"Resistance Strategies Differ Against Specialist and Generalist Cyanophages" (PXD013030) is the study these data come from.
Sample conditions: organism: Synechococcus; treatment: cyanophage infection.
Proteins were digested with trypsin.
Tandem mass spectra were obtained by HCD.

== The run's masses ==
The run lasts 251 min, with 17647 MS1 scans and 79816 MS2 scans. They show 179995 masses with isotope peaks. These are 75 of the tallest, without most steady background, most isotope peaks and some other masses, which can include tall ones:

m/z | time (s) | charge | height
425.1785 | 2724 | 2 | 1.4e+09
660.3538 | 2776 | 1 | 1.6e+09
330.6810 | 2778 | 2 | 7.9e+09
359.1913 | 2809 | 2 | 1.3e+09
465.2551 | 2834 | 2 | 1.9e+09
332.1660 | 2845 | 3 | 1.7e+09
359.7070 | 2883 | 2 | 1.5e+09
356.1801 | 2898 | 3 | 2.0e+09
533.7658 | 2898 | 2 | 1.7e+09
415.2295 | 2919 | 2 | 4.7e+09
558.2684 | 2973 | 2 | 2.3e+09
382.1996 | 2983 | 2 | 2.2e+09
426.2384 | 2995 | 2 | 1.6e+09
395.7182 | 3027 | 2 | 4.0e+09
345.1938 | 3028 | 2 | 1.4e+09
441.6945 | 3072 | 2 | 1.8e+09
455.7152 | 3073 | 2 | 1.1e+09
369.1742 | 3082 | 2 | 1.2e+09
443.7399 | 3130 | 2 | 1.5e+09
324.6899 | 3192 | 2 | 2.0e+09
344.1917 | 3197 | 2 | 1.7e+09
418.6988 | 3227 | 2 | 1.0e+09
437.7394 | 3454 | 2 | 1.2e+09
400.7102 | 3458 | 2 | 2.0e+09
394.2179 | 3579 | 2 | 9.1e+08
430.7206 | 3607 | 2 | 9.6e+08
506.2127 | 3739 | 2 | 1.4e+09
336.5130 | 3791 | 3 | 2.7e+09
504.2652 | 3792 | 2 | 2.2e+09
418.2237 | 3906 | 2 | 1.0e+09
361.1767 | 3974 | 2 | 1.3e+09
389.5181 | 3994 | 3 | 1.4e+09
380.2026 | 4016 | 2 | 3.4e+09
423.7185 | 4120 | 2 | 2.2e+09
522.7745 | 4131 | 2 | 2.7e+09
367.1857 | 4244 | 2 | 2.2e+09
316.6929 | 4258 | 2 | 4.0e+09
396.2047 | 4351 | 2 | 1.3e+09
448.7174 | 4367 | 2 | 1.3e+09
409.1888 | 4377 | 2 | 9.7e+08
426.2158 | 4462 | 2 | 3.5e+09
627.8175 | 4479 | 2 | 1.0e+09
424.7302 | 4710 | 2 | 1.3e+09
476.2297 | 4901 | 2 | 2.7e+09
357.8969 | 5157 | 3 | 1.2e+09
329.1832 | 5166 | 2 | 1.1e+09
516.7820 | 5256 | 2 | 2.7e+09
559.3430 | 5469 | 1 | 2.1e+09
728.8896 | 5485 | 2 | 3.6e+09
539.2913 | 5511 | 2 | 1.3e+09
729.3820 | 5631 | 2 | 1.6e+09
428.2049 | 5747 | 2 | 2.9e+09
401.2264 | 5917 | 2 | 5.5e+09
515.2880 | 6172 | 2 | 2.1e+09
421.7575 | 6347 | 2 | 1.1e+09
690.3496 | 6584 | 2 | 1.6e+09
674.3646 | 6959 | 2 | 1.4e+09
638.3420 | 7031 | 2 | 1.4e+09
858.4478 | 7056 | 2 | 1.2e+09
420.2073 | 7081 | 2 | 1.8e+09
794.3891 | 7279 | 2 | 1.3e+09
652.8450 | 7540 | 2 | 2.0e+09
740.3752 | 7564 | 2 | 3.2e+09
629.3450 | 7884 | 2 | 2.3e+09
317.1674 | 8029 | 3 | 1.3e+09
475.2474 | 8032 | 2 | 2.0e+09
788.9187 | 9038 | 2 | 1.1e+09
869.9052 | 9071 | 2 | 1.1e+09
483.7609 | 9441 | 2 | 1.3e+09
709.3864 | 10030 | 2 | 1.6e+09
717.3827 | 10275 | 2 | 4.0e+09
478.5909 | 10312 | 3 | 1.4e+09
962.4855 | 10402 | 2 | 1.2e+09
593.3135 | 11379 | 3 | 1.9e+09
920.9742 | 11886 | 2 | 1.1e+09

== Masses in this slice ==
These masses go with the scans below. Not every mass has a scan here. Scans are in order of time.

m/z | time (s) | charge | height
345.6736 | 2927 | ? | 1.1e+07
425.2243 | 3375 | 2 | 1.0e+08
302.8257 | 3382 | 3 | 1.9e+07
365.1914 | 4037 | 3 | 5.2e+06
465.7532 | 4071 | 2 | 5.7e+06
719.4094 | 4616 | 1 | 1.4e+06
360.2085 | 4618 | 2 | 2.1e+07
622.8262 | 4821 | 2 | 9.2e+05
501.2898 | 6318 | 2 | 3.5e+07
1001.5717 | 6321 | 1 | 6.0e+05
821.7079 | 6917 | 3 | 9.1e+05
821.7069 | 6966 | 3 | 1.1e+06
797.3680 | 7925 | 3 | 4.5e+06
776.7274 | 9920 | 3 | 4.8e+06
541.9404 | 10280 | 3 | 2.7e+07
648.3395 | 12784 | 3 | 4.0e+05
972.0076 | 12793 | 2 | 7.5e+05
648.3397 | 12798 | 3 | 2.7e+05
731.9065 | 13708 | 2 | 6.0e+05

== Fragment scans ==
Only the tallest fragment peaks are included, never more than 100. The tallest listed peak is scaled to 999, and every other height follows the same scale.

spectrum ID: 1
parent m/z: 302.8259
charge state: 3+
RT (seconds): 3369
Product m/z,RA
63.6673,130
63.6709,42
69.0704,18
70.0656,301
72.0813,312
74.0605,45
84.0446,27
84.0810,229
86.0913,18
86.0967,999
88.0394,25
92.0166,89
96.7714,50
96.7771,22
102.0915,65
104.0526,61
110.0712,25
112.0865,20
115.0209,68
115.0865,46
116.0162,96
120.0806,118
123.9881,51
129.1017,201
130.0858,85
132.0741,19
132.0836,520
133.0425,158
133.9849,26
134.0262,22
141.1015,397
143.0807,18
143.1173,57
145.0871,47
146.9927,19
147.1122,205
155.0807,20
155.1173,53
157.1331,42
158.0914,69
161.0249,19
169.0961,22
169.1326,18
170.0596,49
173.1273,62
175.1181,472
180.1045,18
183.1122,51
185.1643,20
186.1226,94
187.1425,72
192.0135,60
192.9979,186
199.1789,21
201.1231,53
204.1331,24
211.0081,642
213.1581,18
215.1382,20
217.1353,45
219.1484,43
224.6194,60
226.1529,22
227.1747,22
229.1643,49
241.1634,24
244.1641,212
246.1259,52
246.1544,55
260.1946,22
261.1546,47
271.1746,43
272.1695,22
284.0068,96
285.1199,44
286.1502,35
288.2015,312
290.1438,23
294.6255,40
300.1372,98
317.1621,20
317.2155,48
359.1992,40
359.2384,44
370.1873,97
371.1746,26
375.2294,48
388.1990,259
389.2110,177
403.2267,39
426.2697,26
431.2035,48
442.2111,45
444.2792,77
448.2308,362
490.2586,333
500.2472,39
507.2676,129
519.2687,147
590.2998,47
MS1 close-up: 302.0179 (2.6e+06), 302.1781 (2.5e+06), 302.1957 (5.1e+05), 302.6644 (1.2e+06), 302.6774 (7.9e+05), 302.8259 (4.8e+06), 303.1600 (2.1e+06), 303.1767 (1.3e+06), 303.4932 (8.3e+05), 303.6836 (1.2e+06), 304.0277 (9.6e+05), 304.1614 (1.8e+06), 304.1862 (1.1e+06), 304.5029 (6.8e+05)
Labelled peaks:
175.12	y1+
288.20	y2+
448.23	y3+
224.62	y3++
519.27	y4+
590.30	y5+
186.12	b1+
317.16	b2+
388.20	b3+
158.09	y1-NH3+
271.17	y2-NH3+
431.20	y3-NH3+
300.14	b2-NH3+
370.19	b3-H2O+
371.17	b3-NH3+
442.21	b4-NH3+
84.08	immonium K-NH3
86.10	immonium L/I
104.05	immonium M
112.09	immonium R-NH3
133.04	immonium C(cam)
Best match: [Carbamidomethyl]-KMAAC[Carbamidomethyl]LR, more likely than not, 65%; alternatively K[Carbamidomethyl]MAAC[Carbamidomethyl]LR, less likely, 20%

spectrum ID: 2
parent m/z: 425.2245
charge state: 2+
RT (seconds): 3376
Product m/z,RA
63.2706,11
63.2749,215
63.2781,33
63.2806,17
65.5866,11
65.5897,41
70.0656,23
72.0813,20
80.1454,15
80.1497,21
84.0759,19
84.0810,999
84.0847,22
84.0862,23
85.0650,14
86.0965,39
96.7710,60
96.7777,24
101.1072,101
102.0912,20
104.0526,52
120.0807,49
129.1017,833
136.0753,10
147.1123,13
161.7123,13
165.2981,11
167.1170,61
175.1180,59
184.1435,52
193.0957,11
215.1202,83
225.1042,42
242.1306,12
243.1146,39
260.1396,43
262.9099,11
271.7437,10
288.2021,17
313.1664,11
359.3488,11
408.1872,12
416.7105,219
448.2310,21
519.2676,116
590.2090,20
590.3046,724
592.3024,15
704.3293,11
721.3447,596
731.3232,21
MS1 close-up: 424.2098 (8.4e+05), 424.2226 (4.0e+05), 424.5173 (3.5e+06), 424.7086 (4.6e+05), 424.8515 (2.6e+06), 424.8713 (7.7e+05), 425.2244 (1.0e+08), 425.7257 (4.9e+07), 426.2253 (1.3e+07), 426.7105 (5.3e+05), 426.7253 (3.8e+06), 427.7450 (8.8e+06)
Labelled peaks:
175.12	y1+
288.20	y2+
448.23	y3+
519.27	y4+
590.30	y5+
721.34	y6+
260.14	b2+
242.13	b2-H2O+
243.11	b2-NH3+
313.17	b3-H2O+
193.10	b4-NH3++
101.11	a1+
416.71	p-NH3++
84.08	immonium K-NH3
86.10	immonium L/I
104.05	immonium M
Best match: KMAAC[Carbamidomethyl]LR, almost certain, 99%

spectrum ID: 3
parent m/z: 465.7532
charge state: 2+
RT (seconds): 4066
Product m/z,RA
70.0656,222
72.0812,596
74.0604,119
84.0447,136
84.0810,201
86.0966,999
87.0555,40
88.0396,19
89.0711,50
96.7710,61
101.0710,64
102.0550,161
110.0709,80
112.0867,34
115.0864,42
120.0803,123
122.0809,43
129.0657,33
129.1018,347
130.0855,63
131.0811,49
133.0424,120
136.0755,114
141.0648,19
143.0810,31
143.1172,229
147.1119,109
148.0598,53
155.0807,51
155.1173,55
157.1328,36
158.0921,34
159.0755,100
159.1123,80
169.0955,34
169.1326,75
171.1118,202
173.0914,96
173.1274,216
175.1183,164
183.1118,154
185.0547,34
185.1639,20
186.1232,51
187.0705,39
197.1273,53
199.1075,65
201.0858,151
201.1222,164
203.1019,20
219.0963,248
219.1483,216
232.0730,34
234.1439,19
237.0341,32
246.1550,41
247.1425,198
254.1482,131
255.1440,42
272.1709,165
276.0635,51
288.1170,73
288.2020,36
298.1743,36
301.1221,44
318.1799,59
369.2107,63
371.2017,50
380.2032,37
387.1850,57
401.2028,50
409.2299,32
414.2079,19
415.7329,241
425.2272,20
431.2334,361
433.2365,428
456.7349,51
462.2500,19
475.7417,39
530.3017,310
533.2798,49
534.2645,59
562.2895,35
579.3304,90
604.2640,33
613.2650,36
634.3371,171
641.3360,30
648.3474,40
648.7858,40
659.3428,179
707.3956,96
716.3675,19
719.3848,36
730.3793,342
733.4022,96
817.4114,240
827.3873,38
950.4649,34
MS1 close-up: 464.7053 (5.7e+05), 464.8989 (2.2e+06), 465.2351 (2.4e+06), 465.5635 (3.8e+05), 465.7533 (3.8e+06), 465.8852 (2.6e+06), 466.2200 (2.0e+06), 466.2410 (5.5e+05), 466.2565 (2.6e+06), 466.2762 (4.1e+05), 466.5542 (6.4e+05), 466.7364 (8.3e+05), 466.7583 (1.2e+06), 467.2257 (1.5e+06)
Labelled peaks:
175.12	y1+
246.16	y2+
431.23	y4+
530.30	y5+
659.34	y6+
730.38	y7+
817.41	y8+
201.12	b2+
401.20	b4+
158.09	y1-NH3+
414.21	y4-NH3+
641.34	y6-H2O+
183.11	b2-H2O+
254.15	b3-H2O+
173.13	a2+
288.12	int SAE
387.19	int SAEV
72.08	immonium V
84.04	immonium E-H2O
86.10	immonium L/I
101.07	immonium Q
102.06	immonium E
112.09	immonium R-NH3
Best match: LSAEVGQAR, almost certain, 99%

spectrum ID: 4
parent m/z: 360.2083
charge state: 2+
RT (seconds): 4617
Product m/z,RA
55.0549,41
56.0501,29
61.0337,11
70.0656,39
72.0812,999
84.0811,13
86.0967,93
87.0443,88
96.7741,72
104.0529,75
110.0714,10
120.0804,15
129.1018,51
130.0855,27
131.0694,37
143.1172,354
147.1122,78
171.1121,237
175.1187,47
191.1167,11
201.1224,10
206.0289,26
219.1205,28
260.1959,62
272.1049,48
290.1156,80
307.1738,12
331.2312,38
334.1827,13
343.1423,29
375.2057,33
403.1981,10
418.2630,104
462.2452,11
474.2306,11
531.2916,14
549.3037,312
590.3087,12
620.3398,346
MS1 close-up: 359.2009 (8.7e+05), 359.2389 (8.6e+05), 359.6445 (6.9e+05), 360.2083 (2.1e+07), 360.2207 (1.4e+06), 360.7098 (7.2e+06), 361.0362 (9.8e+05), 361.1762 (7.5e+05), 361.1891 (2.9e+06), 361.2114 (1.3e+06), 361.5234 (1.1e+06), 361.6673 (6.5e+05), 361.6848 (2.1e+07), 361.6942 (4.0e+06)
Labelled peaks:
147.11	y1+
260.20	y2+
331.23	y3+
418.26	y4+
549.30	y5+
620.34	y6+
171.11	b2+
129.10	y1-H2O+
130.09	y1-NH3+
201.12	y4-NH3++
531.29	y5-H2O+
143.12	a2+
272.10	int AMS-H2O
290.12	int AMS
403.20	int MSAI
72.08	immonium V
84.08	immonium K-NH3
86.10	immonium L/I
104.05	immonium M
Best match: VAMSAIK, almost certain, 99%

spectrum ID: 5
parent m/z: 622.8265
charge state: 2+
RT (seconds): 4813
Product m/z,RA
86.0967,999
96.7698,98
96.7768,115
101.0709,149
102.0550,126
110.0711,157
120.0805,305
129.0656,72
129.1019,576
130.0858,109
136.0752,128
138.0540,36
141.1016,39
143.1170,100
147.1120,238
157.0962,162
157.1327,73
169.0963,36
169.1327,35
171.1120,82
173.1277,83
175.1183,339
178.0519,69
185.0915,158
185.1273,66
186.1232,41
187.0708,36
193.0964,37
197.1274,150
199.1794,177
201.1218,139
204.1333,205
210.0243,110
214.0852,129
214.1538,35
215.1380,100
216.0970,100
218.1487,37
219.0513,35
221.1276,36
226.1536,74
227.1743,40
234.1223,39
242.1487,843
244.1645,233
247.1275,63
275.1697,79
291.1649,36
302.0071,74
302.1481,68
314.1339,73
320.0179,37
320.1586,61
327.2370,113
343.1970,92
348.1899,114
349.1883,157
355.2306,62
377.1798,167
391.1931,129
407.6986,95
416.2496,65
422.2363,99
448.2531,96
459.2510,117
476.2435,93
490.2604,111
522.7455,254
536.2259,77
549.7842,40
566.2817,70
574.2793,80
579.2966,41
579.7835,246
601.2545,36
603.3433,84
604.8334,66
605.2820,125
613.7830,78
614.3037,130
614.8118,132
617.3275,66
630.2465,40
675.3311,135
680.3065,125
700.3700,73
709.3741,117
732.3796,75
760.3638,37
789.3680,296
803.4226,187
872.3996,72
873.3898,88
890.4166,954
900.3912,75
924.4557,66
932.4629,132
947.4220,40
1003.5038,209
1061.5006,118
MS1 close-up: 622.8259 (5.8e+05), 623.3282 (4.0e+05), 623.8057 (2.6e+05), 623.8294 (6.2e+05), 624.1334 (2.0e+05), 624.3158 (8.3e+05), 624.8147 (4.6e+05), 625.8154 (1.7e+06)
Labelled peaks:
175.12	y1+
617.33	y5+
789.37	y7+
890.42	y8+
1003.50	y9+
185.13	b2+
242.15	b3+
355.23	b4+
872.40	y8-H2O+
873.39	y8-NH3+
157.13	a2+
214.15	a3+
327.24	a4+
614.30	p-NH3++
86.10	immonium L/I
102.06	immonium E
Best match: ALGLTDGEIAER, more likely than not, 75%

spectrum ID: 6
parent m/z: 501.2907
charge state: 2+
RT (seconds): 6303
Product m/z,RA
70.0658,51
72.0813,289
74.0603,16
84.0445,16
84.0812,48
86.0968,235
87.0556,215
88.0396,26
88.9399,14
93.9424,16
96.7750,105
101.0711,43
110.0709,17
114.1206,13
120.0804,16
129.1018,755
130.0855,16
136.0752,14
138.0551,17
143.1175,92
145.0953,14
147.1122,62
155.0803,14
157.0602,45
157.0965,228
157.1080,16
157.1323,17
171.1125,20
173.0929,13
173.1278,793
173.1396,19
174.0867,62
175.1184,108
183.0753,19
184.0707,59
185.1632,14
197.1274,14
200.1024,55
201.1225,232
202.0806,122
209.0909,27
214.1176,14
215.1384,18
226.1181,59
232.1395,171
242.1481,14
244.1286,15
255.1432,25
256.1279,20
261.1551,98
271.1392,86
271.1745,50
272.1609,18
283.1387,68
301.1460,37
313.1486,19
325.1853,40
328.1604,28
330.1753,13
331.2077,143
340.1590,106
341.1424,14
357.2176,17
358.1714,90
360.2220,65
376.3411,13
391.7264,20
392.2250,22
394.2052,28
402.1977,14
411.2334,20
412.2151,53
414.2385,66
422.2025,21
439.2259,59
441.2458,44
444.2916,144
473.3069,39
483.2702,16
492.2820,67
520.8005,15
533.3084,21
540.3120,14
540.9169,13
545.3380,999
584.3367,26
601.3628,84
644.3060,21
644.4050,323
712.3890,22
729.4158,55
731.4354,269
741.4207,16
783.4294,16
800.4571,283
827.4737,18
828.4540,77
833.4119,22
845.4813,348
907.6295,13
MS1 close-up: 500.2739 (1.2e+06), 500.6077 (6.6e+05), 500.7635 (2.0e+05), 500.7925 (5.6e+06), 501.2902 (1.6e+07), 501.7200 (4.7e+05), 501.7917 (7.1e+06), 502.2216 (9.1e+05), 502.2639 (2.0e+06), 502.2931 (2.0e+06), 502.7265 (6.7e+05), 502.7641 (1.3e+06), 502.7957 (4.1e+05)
Labelled peaks:
175.12	y1+
232.14	y2+
331.21	y3+
444.29	y4+
545.34	y5+
644.41	y6+
731.44	y7+
845.48	y8+
157.10	b2+
271.14	b3+
358.17	b4+
157.11	y1-H2O+
357.22	y7-H2O++
828.45	y8-NH3+
414.24	y8-H2O++
340.16	b4-H2O+
341.14	b4-NH3+
439.23	b5-H2O+
129.10	a2+
330.18	a4+
492.28	p-H2O++
173.13	int VT-CO
174.09	int NS-CO
184.07	int NS-H2O
197.13	int TL-H2O
201.12	int VT
202.08	int NS
214.12	int VN
215.14	int TL
402.20	int NSVT
72.08	immonium V
74.06	immonium T
86.10	immonium L/I
87.06	immonium N
Best match: GVNSVTLVGR, almost certain, 99%

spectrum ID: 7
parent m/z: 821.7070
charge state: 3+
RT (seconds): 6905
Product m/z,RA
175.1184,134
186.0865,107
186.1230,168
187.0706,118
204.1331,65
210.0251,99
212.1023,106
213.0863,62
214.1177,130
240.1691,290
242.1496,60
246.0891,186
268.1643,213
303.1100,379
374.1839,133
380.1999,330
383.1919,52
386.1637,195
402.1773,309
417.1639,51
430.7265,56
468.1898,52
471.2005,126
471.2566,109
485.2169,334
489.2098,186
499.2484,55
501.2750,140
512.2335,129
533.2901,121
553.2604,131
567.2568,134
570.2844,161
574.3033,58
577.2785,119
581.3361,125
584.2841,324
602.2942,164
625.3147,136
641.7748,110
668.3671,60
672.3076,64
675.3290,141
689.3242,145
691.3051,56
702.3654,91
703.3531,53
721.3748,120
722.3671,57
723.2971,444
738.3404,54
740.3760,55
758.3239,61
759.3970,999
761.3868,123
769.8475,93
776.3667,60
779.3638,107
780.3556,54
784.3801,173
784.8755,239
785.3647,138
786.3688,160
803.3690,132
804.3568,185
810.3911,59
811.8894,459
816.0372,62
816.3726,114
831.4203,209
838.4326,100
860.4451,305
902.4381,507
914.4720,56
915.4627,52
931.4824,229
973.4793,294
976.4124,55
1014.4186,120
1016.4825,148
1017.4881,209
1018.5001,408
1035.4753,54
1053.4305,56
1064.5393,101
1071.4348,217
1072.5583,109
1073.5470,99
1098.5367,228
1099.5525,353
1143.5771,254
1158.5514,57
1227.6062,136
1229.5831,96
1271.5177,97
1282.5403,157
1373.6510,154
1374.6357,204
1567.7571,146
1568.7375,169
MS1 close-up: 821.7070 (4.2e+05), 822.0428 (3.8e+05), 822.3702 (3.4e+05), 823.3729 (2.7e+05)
Labelled peaks:
533.29	y4+
759.40	y6+
380.20	y6++
860.45	y7+
430.73	y7++
931.48	y8+
1018.50	y9+
738.34	b6+
1014.42	b8+
1071.43	b9+
1282.54	b11+
1374.64	y12-H2O+
1053.43	b9-H2O+
816.04	p-NH3+++
499.25	int PEGKS
816.37	p-NH3+++ 13C
Best match: FPYTTQM[Oxidation]EGPNYSATPEGKSK[Glutaryl], less likely, 20%; alternatively FPYTTQM[Oxidation]EGPNYSATPEGK[Glutaryl]SK, less likely, 20%

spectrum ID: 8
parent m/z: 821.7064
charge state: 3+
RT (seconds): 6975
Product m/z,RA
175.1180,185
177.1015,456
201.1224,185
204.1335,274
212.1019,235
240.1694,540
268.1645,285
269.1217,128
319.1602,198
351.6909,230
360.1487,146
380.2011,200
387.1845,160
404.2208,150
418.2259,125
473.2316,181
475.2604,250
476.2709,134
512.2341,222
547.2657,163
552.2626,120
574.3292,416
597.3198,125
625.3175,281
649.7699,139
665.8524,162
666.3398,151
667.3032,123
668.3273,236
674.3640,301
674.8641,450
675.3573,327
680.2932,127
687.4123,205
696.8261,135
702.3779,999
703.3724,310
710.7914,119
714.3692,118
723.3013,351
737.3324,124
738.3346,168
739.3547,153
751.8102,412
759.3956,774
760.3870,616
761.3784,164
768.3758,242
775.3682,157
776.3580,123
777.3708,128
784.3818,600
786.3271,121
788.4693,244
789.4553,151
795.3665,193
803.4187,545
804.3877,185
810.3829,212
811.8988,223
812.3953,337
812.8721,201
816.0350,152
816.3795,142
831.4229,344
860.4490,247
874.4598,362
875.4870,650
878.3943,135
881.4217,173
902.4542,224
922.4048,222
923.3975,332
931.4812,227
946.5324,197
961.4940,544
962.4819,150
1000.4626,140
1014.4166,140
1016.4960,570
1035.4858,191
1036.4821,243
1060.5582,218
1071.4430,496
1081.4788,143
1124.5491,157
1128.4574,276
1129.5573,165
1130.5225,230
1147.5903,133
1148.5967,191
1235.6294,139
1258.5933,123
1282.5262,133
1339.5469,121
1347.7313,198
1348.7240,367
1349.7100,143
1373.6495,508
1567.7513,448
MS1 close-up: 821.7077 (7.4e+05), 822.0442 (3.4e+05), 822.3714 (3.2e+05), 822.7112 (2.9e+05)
Labelled peaks:
476.27	y3+
759.40	y6+
380.20	y6++
860.45	y7+
931.48	y8+
696.83	y12++
738.33	b6+
1014.42	b8+
1071.44	b9+
1282.53	b11+
816.04	p-NH3+++
Best match: FPYTTQM[Oxidation]EGPNYSATPEGKSK[Glutaryl], less likely, 30%; alternatively FPYTTQM[Oxidation]EGPNYSATPEGK[Glutaryl]SK, less likely, 5%

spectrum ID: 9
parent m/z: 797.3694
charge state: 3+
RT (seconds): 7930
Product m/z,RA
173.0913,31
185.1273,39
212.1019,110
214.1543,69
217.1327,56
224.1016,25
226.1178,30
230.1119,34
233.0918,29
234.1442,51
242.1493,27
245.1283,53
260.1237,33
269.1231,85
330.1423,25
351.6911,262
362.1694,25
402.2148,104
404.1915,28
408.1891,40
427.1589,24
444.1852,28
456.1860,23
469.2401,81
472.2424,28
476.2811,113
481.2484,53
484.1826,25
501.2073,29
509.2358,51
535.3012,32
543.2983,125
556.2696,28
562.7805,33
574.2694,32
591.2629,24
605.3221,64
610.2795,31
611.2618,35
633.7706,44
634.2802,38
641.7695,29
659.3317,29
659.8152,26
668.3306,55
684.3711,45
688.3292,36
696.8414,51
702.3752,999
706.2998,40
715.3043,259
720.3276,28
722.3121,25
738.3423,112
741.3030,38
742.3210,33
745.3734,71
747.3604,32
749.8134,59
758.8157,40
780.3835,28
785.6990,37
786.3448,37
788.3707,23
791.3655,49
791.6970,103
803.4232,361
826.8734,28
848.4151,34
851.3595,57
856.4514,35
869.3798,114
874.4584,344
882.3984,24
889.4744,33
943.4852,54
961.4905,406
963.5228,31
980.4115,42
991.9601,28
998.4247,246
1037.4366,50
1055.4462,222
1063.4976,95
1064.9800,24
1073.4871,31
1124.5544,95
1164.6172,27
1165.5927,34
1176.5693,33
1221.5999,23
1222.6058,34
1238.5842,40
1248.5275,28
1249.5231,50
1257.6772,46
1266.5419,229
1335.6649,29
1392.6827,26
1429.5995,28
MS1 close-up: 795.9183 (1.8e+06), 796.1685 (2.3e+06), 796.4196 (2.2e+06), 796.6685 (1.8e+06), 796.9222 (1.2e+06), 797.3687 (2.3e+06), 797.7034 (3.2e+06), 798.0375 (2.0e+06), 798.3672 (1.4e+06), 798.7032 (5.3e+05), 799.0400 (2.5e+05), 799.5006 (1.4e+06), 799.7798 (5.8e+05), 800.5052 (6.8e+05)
Labelled peaks:
234.14	y2+
476.28	y4+
605.32	y5+
702.38	y6+
351.69	y6++
803.42	y7+
402.21	y7++
874.46	y8+
961.49	y9+
481.25	y9++
1124.55	y10+
562.78	y10++
668.33	y12++
696.84	y13++
826.87	y15++
991.96	y18++
1073.49	y19++
245.13	b2+
408.19	b3+
509.24	b4+
610.28	b5+
738.34	b6+
869.38	b7+
998.42	b8+
1055.45	b9+
1266.54	b11+
1429.60	b12+
684.37	y6-H2O+
856.45	y8-H2O+
943.49	y9-H2O+
472.24	y9-H2O++
659.82	y12-NH3++
688.33	y13-NH3++
882.40	y16-NH3++
1064.98	y19-NH3++
720.33	b6-H2O+
980.41	b8-H2O+
1037.44	b9-H2O+
1248.53	b11-H2O+
1249.52	b11-NH3+
217.13	a2+
791.37	p-H2O+++
791.70	p-NH3+++
173.09	int AT
212.10	int PN
230.11	int TQ
260.12	int SAT
269.12	int GPN
362.17	int PYT
469.24	int PEGK[Carbamidomethyl]
556.27	int PEGK[Carbamidomethyl]S
634.28	int PNYSAT
722.31	int PYTTQM
Best match: FPYTTQMEGPNYSATPEGK[Carbamidomethyl]SK, more likely than not, 70%

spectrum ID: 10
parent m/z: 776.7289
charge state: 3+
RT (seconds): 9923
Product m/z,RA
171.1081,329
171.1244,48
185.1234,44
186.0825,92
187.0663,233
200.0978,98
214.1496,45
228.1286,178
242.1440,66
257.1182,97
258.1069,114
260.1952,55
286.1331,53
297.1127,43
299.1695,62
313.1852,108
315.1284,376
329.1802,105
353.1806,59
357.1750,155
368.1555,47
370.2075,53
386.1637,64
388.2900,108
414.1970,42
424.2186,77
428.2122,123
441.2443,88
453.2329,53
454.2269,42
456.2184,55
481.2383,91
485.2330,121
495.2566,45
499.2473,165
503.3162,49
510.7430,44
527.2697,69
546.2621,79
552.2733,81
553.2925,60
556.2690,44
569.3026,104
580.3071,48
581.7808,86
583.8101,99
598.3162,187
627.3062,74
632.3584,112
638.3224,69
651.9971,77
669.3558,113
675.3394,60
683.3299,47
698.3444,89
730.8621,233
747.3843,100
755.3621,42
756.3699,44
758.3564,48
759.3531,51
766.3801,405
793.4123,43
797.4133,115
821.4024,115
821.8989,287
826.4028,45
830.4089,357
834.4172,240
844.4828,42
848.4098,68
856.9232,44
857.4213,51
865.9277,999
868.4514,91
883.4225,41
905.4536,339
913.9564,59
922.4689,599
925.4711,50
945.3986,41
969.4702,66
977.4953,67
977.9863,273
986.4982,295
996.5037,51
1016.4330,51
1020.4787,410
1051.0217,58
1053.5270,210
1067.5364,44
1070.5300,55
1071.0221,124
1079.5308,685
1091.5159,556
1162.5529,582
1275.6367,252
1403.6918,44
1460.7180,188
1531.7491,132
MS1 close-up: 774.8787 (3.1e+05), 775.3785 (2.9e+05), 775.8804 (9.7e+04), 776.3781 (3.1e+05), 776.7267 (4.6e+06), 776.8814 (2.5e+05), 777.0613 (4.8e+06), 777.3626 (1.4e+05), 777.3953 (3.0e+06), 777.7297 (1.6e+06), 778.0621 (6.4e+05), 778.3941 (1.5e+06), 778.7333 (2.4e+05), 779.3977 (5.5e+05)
Labelled peaks:
260.20	y2+
388.29	y3+
503.32	y4+
632.36	y5+
747.38	y6+
834.42	y7+
905.45	y8+
453.23	y8++
1020.48	y9+
510.74	y9++
1091.52	y10+
546.26	y10++
1162.55	y11+
581.78	y11++
1275.64	y12+
638.32	y12++
1403.69	y13+
1460.72	y14+
730.86	y14++
1531.75	y15+
766.38	y15++
830.41	y16++
865.93	y17++
922.47	y18++
986.50	y19++
1051.02	y20++
1079.53	y21++
357.18	b4+
485.23	b5+
598.32	b6+
669.36	b7+
797.41	b8+
868.45	b9+
925.47	b10+
1053.53	b11+
821.40	y16-H2O++
821.90	y16-NH3++
856.92	y17-H2O++
857.42	y17-NH3++
913.96	y18-NH3++
977.50	y19-H2O++
977.99	y19-NH3++
1070.53	y21-H2O++
1071.02	y21-NH3++
580.31	b6-H2O+
329.18	a4+
258.11	int EQ
299.17	int GQL
313.19	int QLA
315.13	int GEQ
370.21	int AGQL
414.20	int VGEQ
428.21	int GEQL
441.24	int QLAQ
Best match: AVGEQLAQAGQLAADASDEDKIK, almost certain, 99%

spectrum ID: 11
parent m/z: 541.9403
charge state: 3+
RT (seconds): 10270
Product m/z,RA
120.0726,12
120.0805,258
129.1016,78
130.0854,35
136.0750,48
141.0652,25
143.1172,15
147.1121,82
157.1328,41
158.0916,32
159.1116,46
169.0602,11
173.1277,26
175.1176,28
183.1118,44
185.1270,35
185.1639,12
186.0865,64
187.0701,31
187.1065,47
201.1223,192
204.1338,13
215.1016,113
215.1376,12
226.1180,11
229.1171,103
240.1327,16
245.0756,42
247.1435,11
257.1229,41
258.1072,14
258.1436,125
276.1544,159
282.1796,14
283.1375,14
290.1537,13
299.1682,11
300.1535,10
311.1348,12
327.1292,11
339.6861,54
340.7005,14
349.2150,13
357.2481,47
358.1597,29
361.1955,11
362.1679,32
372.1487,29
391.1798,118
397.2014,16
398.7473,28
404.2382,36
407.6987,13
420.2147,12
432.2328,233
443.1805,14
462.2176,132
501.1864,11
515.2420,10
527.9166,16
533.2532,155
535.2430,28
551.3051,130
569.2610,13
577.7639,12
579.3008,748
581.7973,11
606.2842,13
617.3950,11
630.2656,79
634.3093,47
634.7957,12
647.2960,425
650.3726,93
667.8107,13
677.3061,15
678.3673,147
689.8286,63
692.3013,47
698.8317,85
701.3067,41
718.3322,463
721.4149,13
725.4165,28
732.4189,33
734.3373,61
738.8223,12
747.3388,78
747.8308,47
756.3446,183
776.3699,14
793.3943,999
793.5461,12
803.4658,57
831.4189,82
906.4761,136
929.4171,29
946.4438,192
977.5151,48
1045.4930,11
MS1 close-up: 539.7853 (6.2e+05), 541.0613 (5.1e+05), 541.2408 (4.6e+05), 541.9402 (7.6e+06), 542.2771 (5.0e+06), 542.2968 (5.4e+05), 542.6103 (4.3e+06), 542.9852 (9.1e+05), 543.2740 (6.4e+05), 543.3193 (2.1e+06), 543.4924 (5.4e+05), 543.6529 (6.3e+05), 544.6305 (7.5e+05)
Labelled peaks:
147.11	y1+
276.15	y2+
391.18	y3+
462.22	y4+
533.25	y5+
647.30	y6+
718.33	y7+
831.42	y8+
946.44	y9+
361.20	b3+
432.23	b4+
579.30	b5+
290.15	b5++
678.37	b6+
339.69	b6++
793.39	b7+
397.20	b7++
906.48	b8+
977.52	b9+
581.80	b11++
129.10	y1-H2O+
130.09	y1-NH3+
258.14	y2-H2O+
515.24	y5-H2O+
630.27	y6-NH3+
701.31	y7-NH3+
407.70	y8-NH3++
929.42	y9-NH3+
776.37	b7-NH3+
404.24	a4+
551.31	a5+
650.37	a6+
157.13	int LA-CO
158.09	int AN-CO
185.13	int LA
186.09	int AN
187.07	int AD
187.11	int VD-CO
201.12	int DL-CO
215.10	int VD
229.12	int DL
245.08	int DE
247.14	int FV
257.12	int ANA
258.11	int AAD
299.17	int LAN
300.15	int DLA
362.17	int FVD
372.15	int NAAD
120.08	immonium F
Best match: RGFAFVDLANAADEK, almost certain, 99%

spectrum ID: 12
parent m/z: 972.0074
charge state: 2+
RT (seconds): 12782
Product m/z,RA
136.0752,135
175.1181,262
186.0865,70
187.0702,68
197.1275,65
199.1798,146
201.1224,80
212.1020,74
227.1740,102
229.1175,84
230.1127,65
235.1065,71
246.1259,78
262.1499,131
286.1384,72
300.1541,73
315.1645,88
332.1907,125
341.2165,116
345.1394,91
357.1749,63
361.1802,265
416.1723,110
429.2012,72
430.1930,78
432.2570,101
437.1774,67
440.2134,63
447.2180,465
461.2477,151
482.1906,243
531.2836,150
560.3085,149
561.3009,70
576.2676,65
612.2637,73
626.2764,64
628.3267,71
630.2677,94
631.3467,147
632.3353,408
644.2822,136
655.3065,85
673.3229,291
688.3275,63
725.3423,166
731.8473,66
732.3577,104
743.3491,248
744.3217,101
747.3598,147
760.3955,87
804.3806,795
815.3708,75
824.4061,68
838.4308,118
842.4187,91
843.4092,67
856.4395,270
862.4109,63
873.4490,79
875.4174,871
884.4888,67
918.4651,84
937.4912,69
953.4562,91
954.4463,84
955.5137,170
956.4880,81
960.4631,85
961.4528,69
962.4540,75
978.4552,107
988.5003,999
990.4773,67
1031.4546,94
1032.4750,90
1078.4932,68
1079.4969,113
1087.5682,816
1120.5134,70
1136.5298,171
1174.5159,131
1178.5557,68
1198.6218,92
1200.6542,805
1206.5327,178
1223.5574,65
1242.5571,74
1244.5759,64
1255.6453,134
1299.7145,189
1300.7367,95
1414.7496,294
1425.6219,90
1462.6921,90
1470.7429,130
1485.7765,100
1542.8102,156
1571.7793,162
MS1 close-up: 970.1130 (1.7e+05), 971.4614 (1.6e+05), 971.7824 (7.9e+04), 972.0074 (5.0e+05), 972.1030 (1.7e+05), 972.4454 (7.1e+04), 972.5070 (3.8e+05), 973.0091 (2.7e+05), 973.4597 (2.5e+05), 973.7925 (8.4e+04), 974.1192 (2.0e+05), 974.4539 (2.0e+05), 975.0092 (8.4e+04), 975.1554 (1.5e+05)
Labelled peaks:
175.12	y1+
262.15	y2+
432.26	y4+
561.30	y5+
632.34	y6+
747.36	y7+
804.38	y8+
875.42	y9+
988.50	y10+
1087.57	y11+
1200.65	y12+
1299.71	y13+
1414.75	y14+
1485.78	y15+
1542.81	y16+
229.12	b2+
300.15	b3+
644.28	b7+
743.35	b8+
856.44	b9+
955.51	b10+
440.21	b5-H2O+
626.28	b7-H2O+
725.34	b8-H2O+
838.43	b9-H2O+
937.49	b10-H2O+
201.12	a2+
187.07	int DA
212.10	int ATG-H2O
230.11	int ATG
286.14	int ADV
341.22	int VLAG
345.14	int DATG
357.17	int LAGD
Best match: LDATGADVLVLAGDAEAVSR, almost certain, 99%

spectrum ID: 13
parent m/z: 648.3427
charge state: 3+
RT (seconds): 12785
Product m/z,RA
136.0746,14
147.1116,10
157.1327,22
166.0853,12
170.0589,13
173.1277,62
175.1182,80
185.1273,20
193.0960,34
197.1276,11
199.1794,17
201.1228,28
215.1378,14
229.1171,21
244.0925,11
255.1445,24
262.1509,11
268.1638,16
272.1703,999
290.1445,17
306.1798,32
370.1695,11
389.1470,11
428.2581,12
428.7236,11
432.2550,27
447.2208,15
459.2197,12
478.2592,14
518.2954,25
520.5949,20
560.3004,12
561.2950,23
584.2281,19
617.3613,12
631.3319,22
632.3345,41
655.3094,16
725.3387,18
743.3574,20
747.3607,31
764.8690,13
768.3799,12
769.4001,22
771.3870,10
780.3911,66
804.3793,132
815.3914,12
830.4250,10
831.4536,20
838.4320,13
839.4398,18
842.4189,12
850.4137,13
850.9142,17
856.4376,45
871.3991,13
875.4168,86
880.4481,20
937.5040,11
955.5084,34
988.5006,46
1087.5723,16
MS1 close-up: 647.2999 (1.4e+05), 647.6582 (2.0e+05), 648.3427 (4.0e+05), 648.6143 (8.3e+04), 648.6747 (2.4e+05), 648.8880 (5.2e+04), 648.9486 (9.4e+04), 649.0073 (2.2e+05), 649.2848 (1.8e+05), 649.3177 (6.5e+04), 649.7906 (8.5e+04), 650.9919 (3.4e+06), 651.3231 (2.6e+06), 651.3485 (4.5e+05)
The same neutral mass as scan 12, at another charge and at about the same time. Shared peaks include that scan's y4+, y5+, y6+, y7+, y8+, y9+, y10+ and y11+.
Labelled peaks:
175.12	y1+
262.15	y2+
432.26	y4+
561.30	y5+
632.33	y6+
747.36	y7+
804.38	y8+
875.42	y9+
988.50	y10+
1087.57	y11+
229.12	b2+
743.36	b8+
856.44	b9+
955.51	b10+
725.34	b8-H2O+
838.43	b9-H2O+
937.50	b10-H2O+
201.12	a2+
244.09	int GAD
Best match: LDATGADVLVLAGDAEAVSR, almost certain, 99%

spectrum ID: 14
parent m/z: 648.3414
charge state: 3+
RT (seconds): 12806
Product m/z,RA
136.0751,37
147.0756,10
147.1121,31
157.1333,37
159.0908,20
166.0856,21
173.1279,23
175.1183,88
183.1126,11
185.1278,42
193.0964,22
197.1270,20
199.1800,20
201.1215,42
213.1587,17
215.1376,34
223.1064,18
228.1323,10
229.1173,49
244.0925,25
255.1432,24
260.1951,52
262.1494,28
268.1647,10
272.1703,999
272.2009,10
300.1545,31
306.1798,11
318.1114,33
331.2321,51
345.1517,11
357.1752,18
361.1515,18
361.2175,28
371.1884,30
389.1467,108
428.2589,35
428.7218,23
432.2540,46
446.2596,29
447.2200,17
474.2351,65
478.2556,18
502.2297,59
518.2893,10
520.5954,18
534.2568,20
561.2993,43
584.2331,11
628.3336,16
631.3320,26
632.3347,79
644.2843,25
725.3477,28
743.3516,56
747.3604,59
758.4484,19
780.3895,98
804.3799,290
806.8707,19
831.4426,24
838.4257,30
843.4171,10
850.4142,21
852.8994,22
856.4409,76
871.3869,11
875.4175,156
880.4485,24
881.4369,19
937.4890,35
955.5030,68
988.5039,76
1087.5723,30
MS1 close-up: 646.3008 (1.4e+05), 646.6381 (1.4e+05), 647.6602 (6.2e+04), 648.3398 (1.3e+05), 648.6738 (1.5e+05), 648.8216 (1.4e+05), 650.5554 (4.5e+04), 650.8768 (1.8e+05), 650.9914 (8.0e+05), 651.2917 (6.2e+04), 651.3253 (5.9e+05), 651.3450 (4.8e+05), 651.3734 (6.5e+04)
The same neutral mass as scan 12, in a different charge state and at about the same time. The peaks in common include that scan's y4+, y5+, y6+, y7+, y8+, y9+, y10+ and y11+.
Labelled peaks:
175.12	y1+
262.15	y2+
361.22	y3+
432.25	y4+
561.30	y5+
632.33	y6+
747.36	y7+
804.38	y8+
875.42	y9+
988.50	y10+
1087.57	y11+
229.12	b2+
300.15	b3+
644.28	b7+
743.35	b8+
856.44	b9+
955.50	b10+
725.35	b8-H2O+
838.43	b9-H2O+
937.49	b10-H2O+
201.12	a2+
244.09	int GAD
357.18	int LAGD
371.19	int AEAV
Best match: LDATGADVLVLAGDAEAVSR, almost certain, 99%

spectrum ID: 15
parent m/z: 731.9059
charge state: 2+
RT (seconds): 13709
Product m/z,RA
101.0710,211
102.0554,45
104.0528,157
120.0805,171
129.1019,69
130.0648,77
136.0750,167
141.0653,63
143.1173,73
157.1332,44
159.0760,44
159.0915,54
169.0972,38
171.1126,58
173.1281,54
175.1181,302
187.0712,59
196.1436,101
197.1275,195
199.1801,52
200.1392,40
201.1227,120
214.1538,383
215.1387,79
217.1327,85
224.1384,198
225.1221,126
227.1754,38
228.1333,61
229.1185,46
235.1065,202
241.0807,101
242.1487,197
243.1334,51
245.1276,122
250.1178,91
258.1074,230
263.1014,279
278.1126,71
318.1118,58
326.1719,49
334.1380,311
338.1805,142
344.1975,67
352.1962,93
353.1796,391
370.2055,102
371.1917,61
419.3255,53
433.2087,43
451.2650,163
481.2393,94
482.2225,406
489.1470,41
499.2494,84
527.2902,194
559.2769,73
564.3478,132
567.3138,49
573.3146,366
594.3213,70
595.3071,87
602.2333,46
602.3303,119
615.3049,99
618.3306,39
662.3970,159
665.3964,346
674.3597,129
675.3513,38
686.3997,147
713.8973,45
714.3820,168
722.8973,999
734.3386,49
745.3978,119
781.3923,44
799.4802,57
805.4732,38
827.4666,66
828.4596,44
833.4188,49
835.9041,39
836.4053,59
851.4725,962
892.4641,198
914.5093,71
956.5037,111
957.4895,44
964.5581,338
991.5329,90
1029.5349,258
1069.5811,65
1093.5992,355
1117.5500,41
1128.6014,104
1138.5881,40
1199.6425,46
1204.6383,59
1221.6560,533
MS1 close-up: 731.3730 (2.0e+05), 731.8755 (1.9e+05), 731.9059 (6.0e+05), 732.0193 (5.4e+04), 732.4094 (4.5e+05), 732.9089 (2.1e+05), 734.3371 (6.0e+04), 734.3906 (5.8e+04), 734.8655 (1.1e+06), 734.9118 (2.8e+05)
Labelled peaks:
175.12	y1+
338.18	y2+
451.27	y3+
564.35	y4+
665.40	y5+
851.47	y6+
964.56	y7+
1093.60	y8+
1221.66	y9+
242.15	b2+
370.21	b3+
499.25	b4+
1204.64	y9-NH3+
602.33	y9-H2O++
224.14	b2-H2O+
225.12	b2-NH3+
352.20	b3-H2O+
353.18	b3-NH3+
481.24	b4-H2O+
482.22	b4-NH3+
594.32	b5-H2O+
595.31	b5-NH3+
101.07	a1+
214.15	a2+
722.90	p-H2O++
197.13	int TL-H2O
199.18	int LL-CO
215.14	int TL
227.18	int LL
243.13	int EI
258.11	int QE
371.19	int LQE
102.06	immonium E
136.08	immonium Y
159.09	immonium W
Best match: QLQEIWTLLYR, almost certain, 99%

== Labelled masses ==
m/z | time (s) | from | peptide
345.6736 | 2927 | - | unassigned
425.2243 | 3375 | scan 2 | KMAAC[Carbamidomethyl]LR
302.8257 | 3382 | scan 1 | [Carbamidomethyl]-KMAAC[Carbamidomethyl]LR (site uncertain)
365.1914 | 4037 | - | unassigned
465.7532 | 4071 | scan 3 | LSAEVGQAR
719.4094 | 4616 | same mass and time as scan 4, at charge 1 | VAMSAIK
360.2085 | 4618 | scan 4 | VAMSAIK
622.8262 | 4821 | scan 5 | ALGLTDGEIAER (uncertain)
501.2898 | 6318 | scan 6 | GVNSVTLVGR
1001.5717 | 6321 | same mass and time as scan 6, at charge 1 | GVNSVTLVGR
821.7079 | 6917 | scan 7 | FPYTTQM[Oxidation]EGPNYSATPEGKSK[Glutaryl] (only a guess)
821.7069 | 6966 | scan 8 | FPYTTQM[Oxidation]EGPNYSATPEGKSK[Glutaryl] (only a guess)
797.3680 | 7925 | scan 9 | FPYTTQMEGPNYSATPEGK[Carbamidomethyl]SK (uncertain)
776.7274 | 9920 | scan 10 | AVGEQLAQAGQLAADASDEDKIK
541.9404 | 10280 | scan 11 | RGFAFVDLANAADEK
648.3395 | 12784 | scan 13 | LDATGADVLVLAGDAEAVSR
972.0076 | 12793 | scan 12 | LDATGADVLVLAGDAEAVSR
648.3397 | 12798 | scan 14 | LDATGADVLVLAGDAEAVSR
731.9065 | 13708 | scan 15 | QLQEIWTLLYR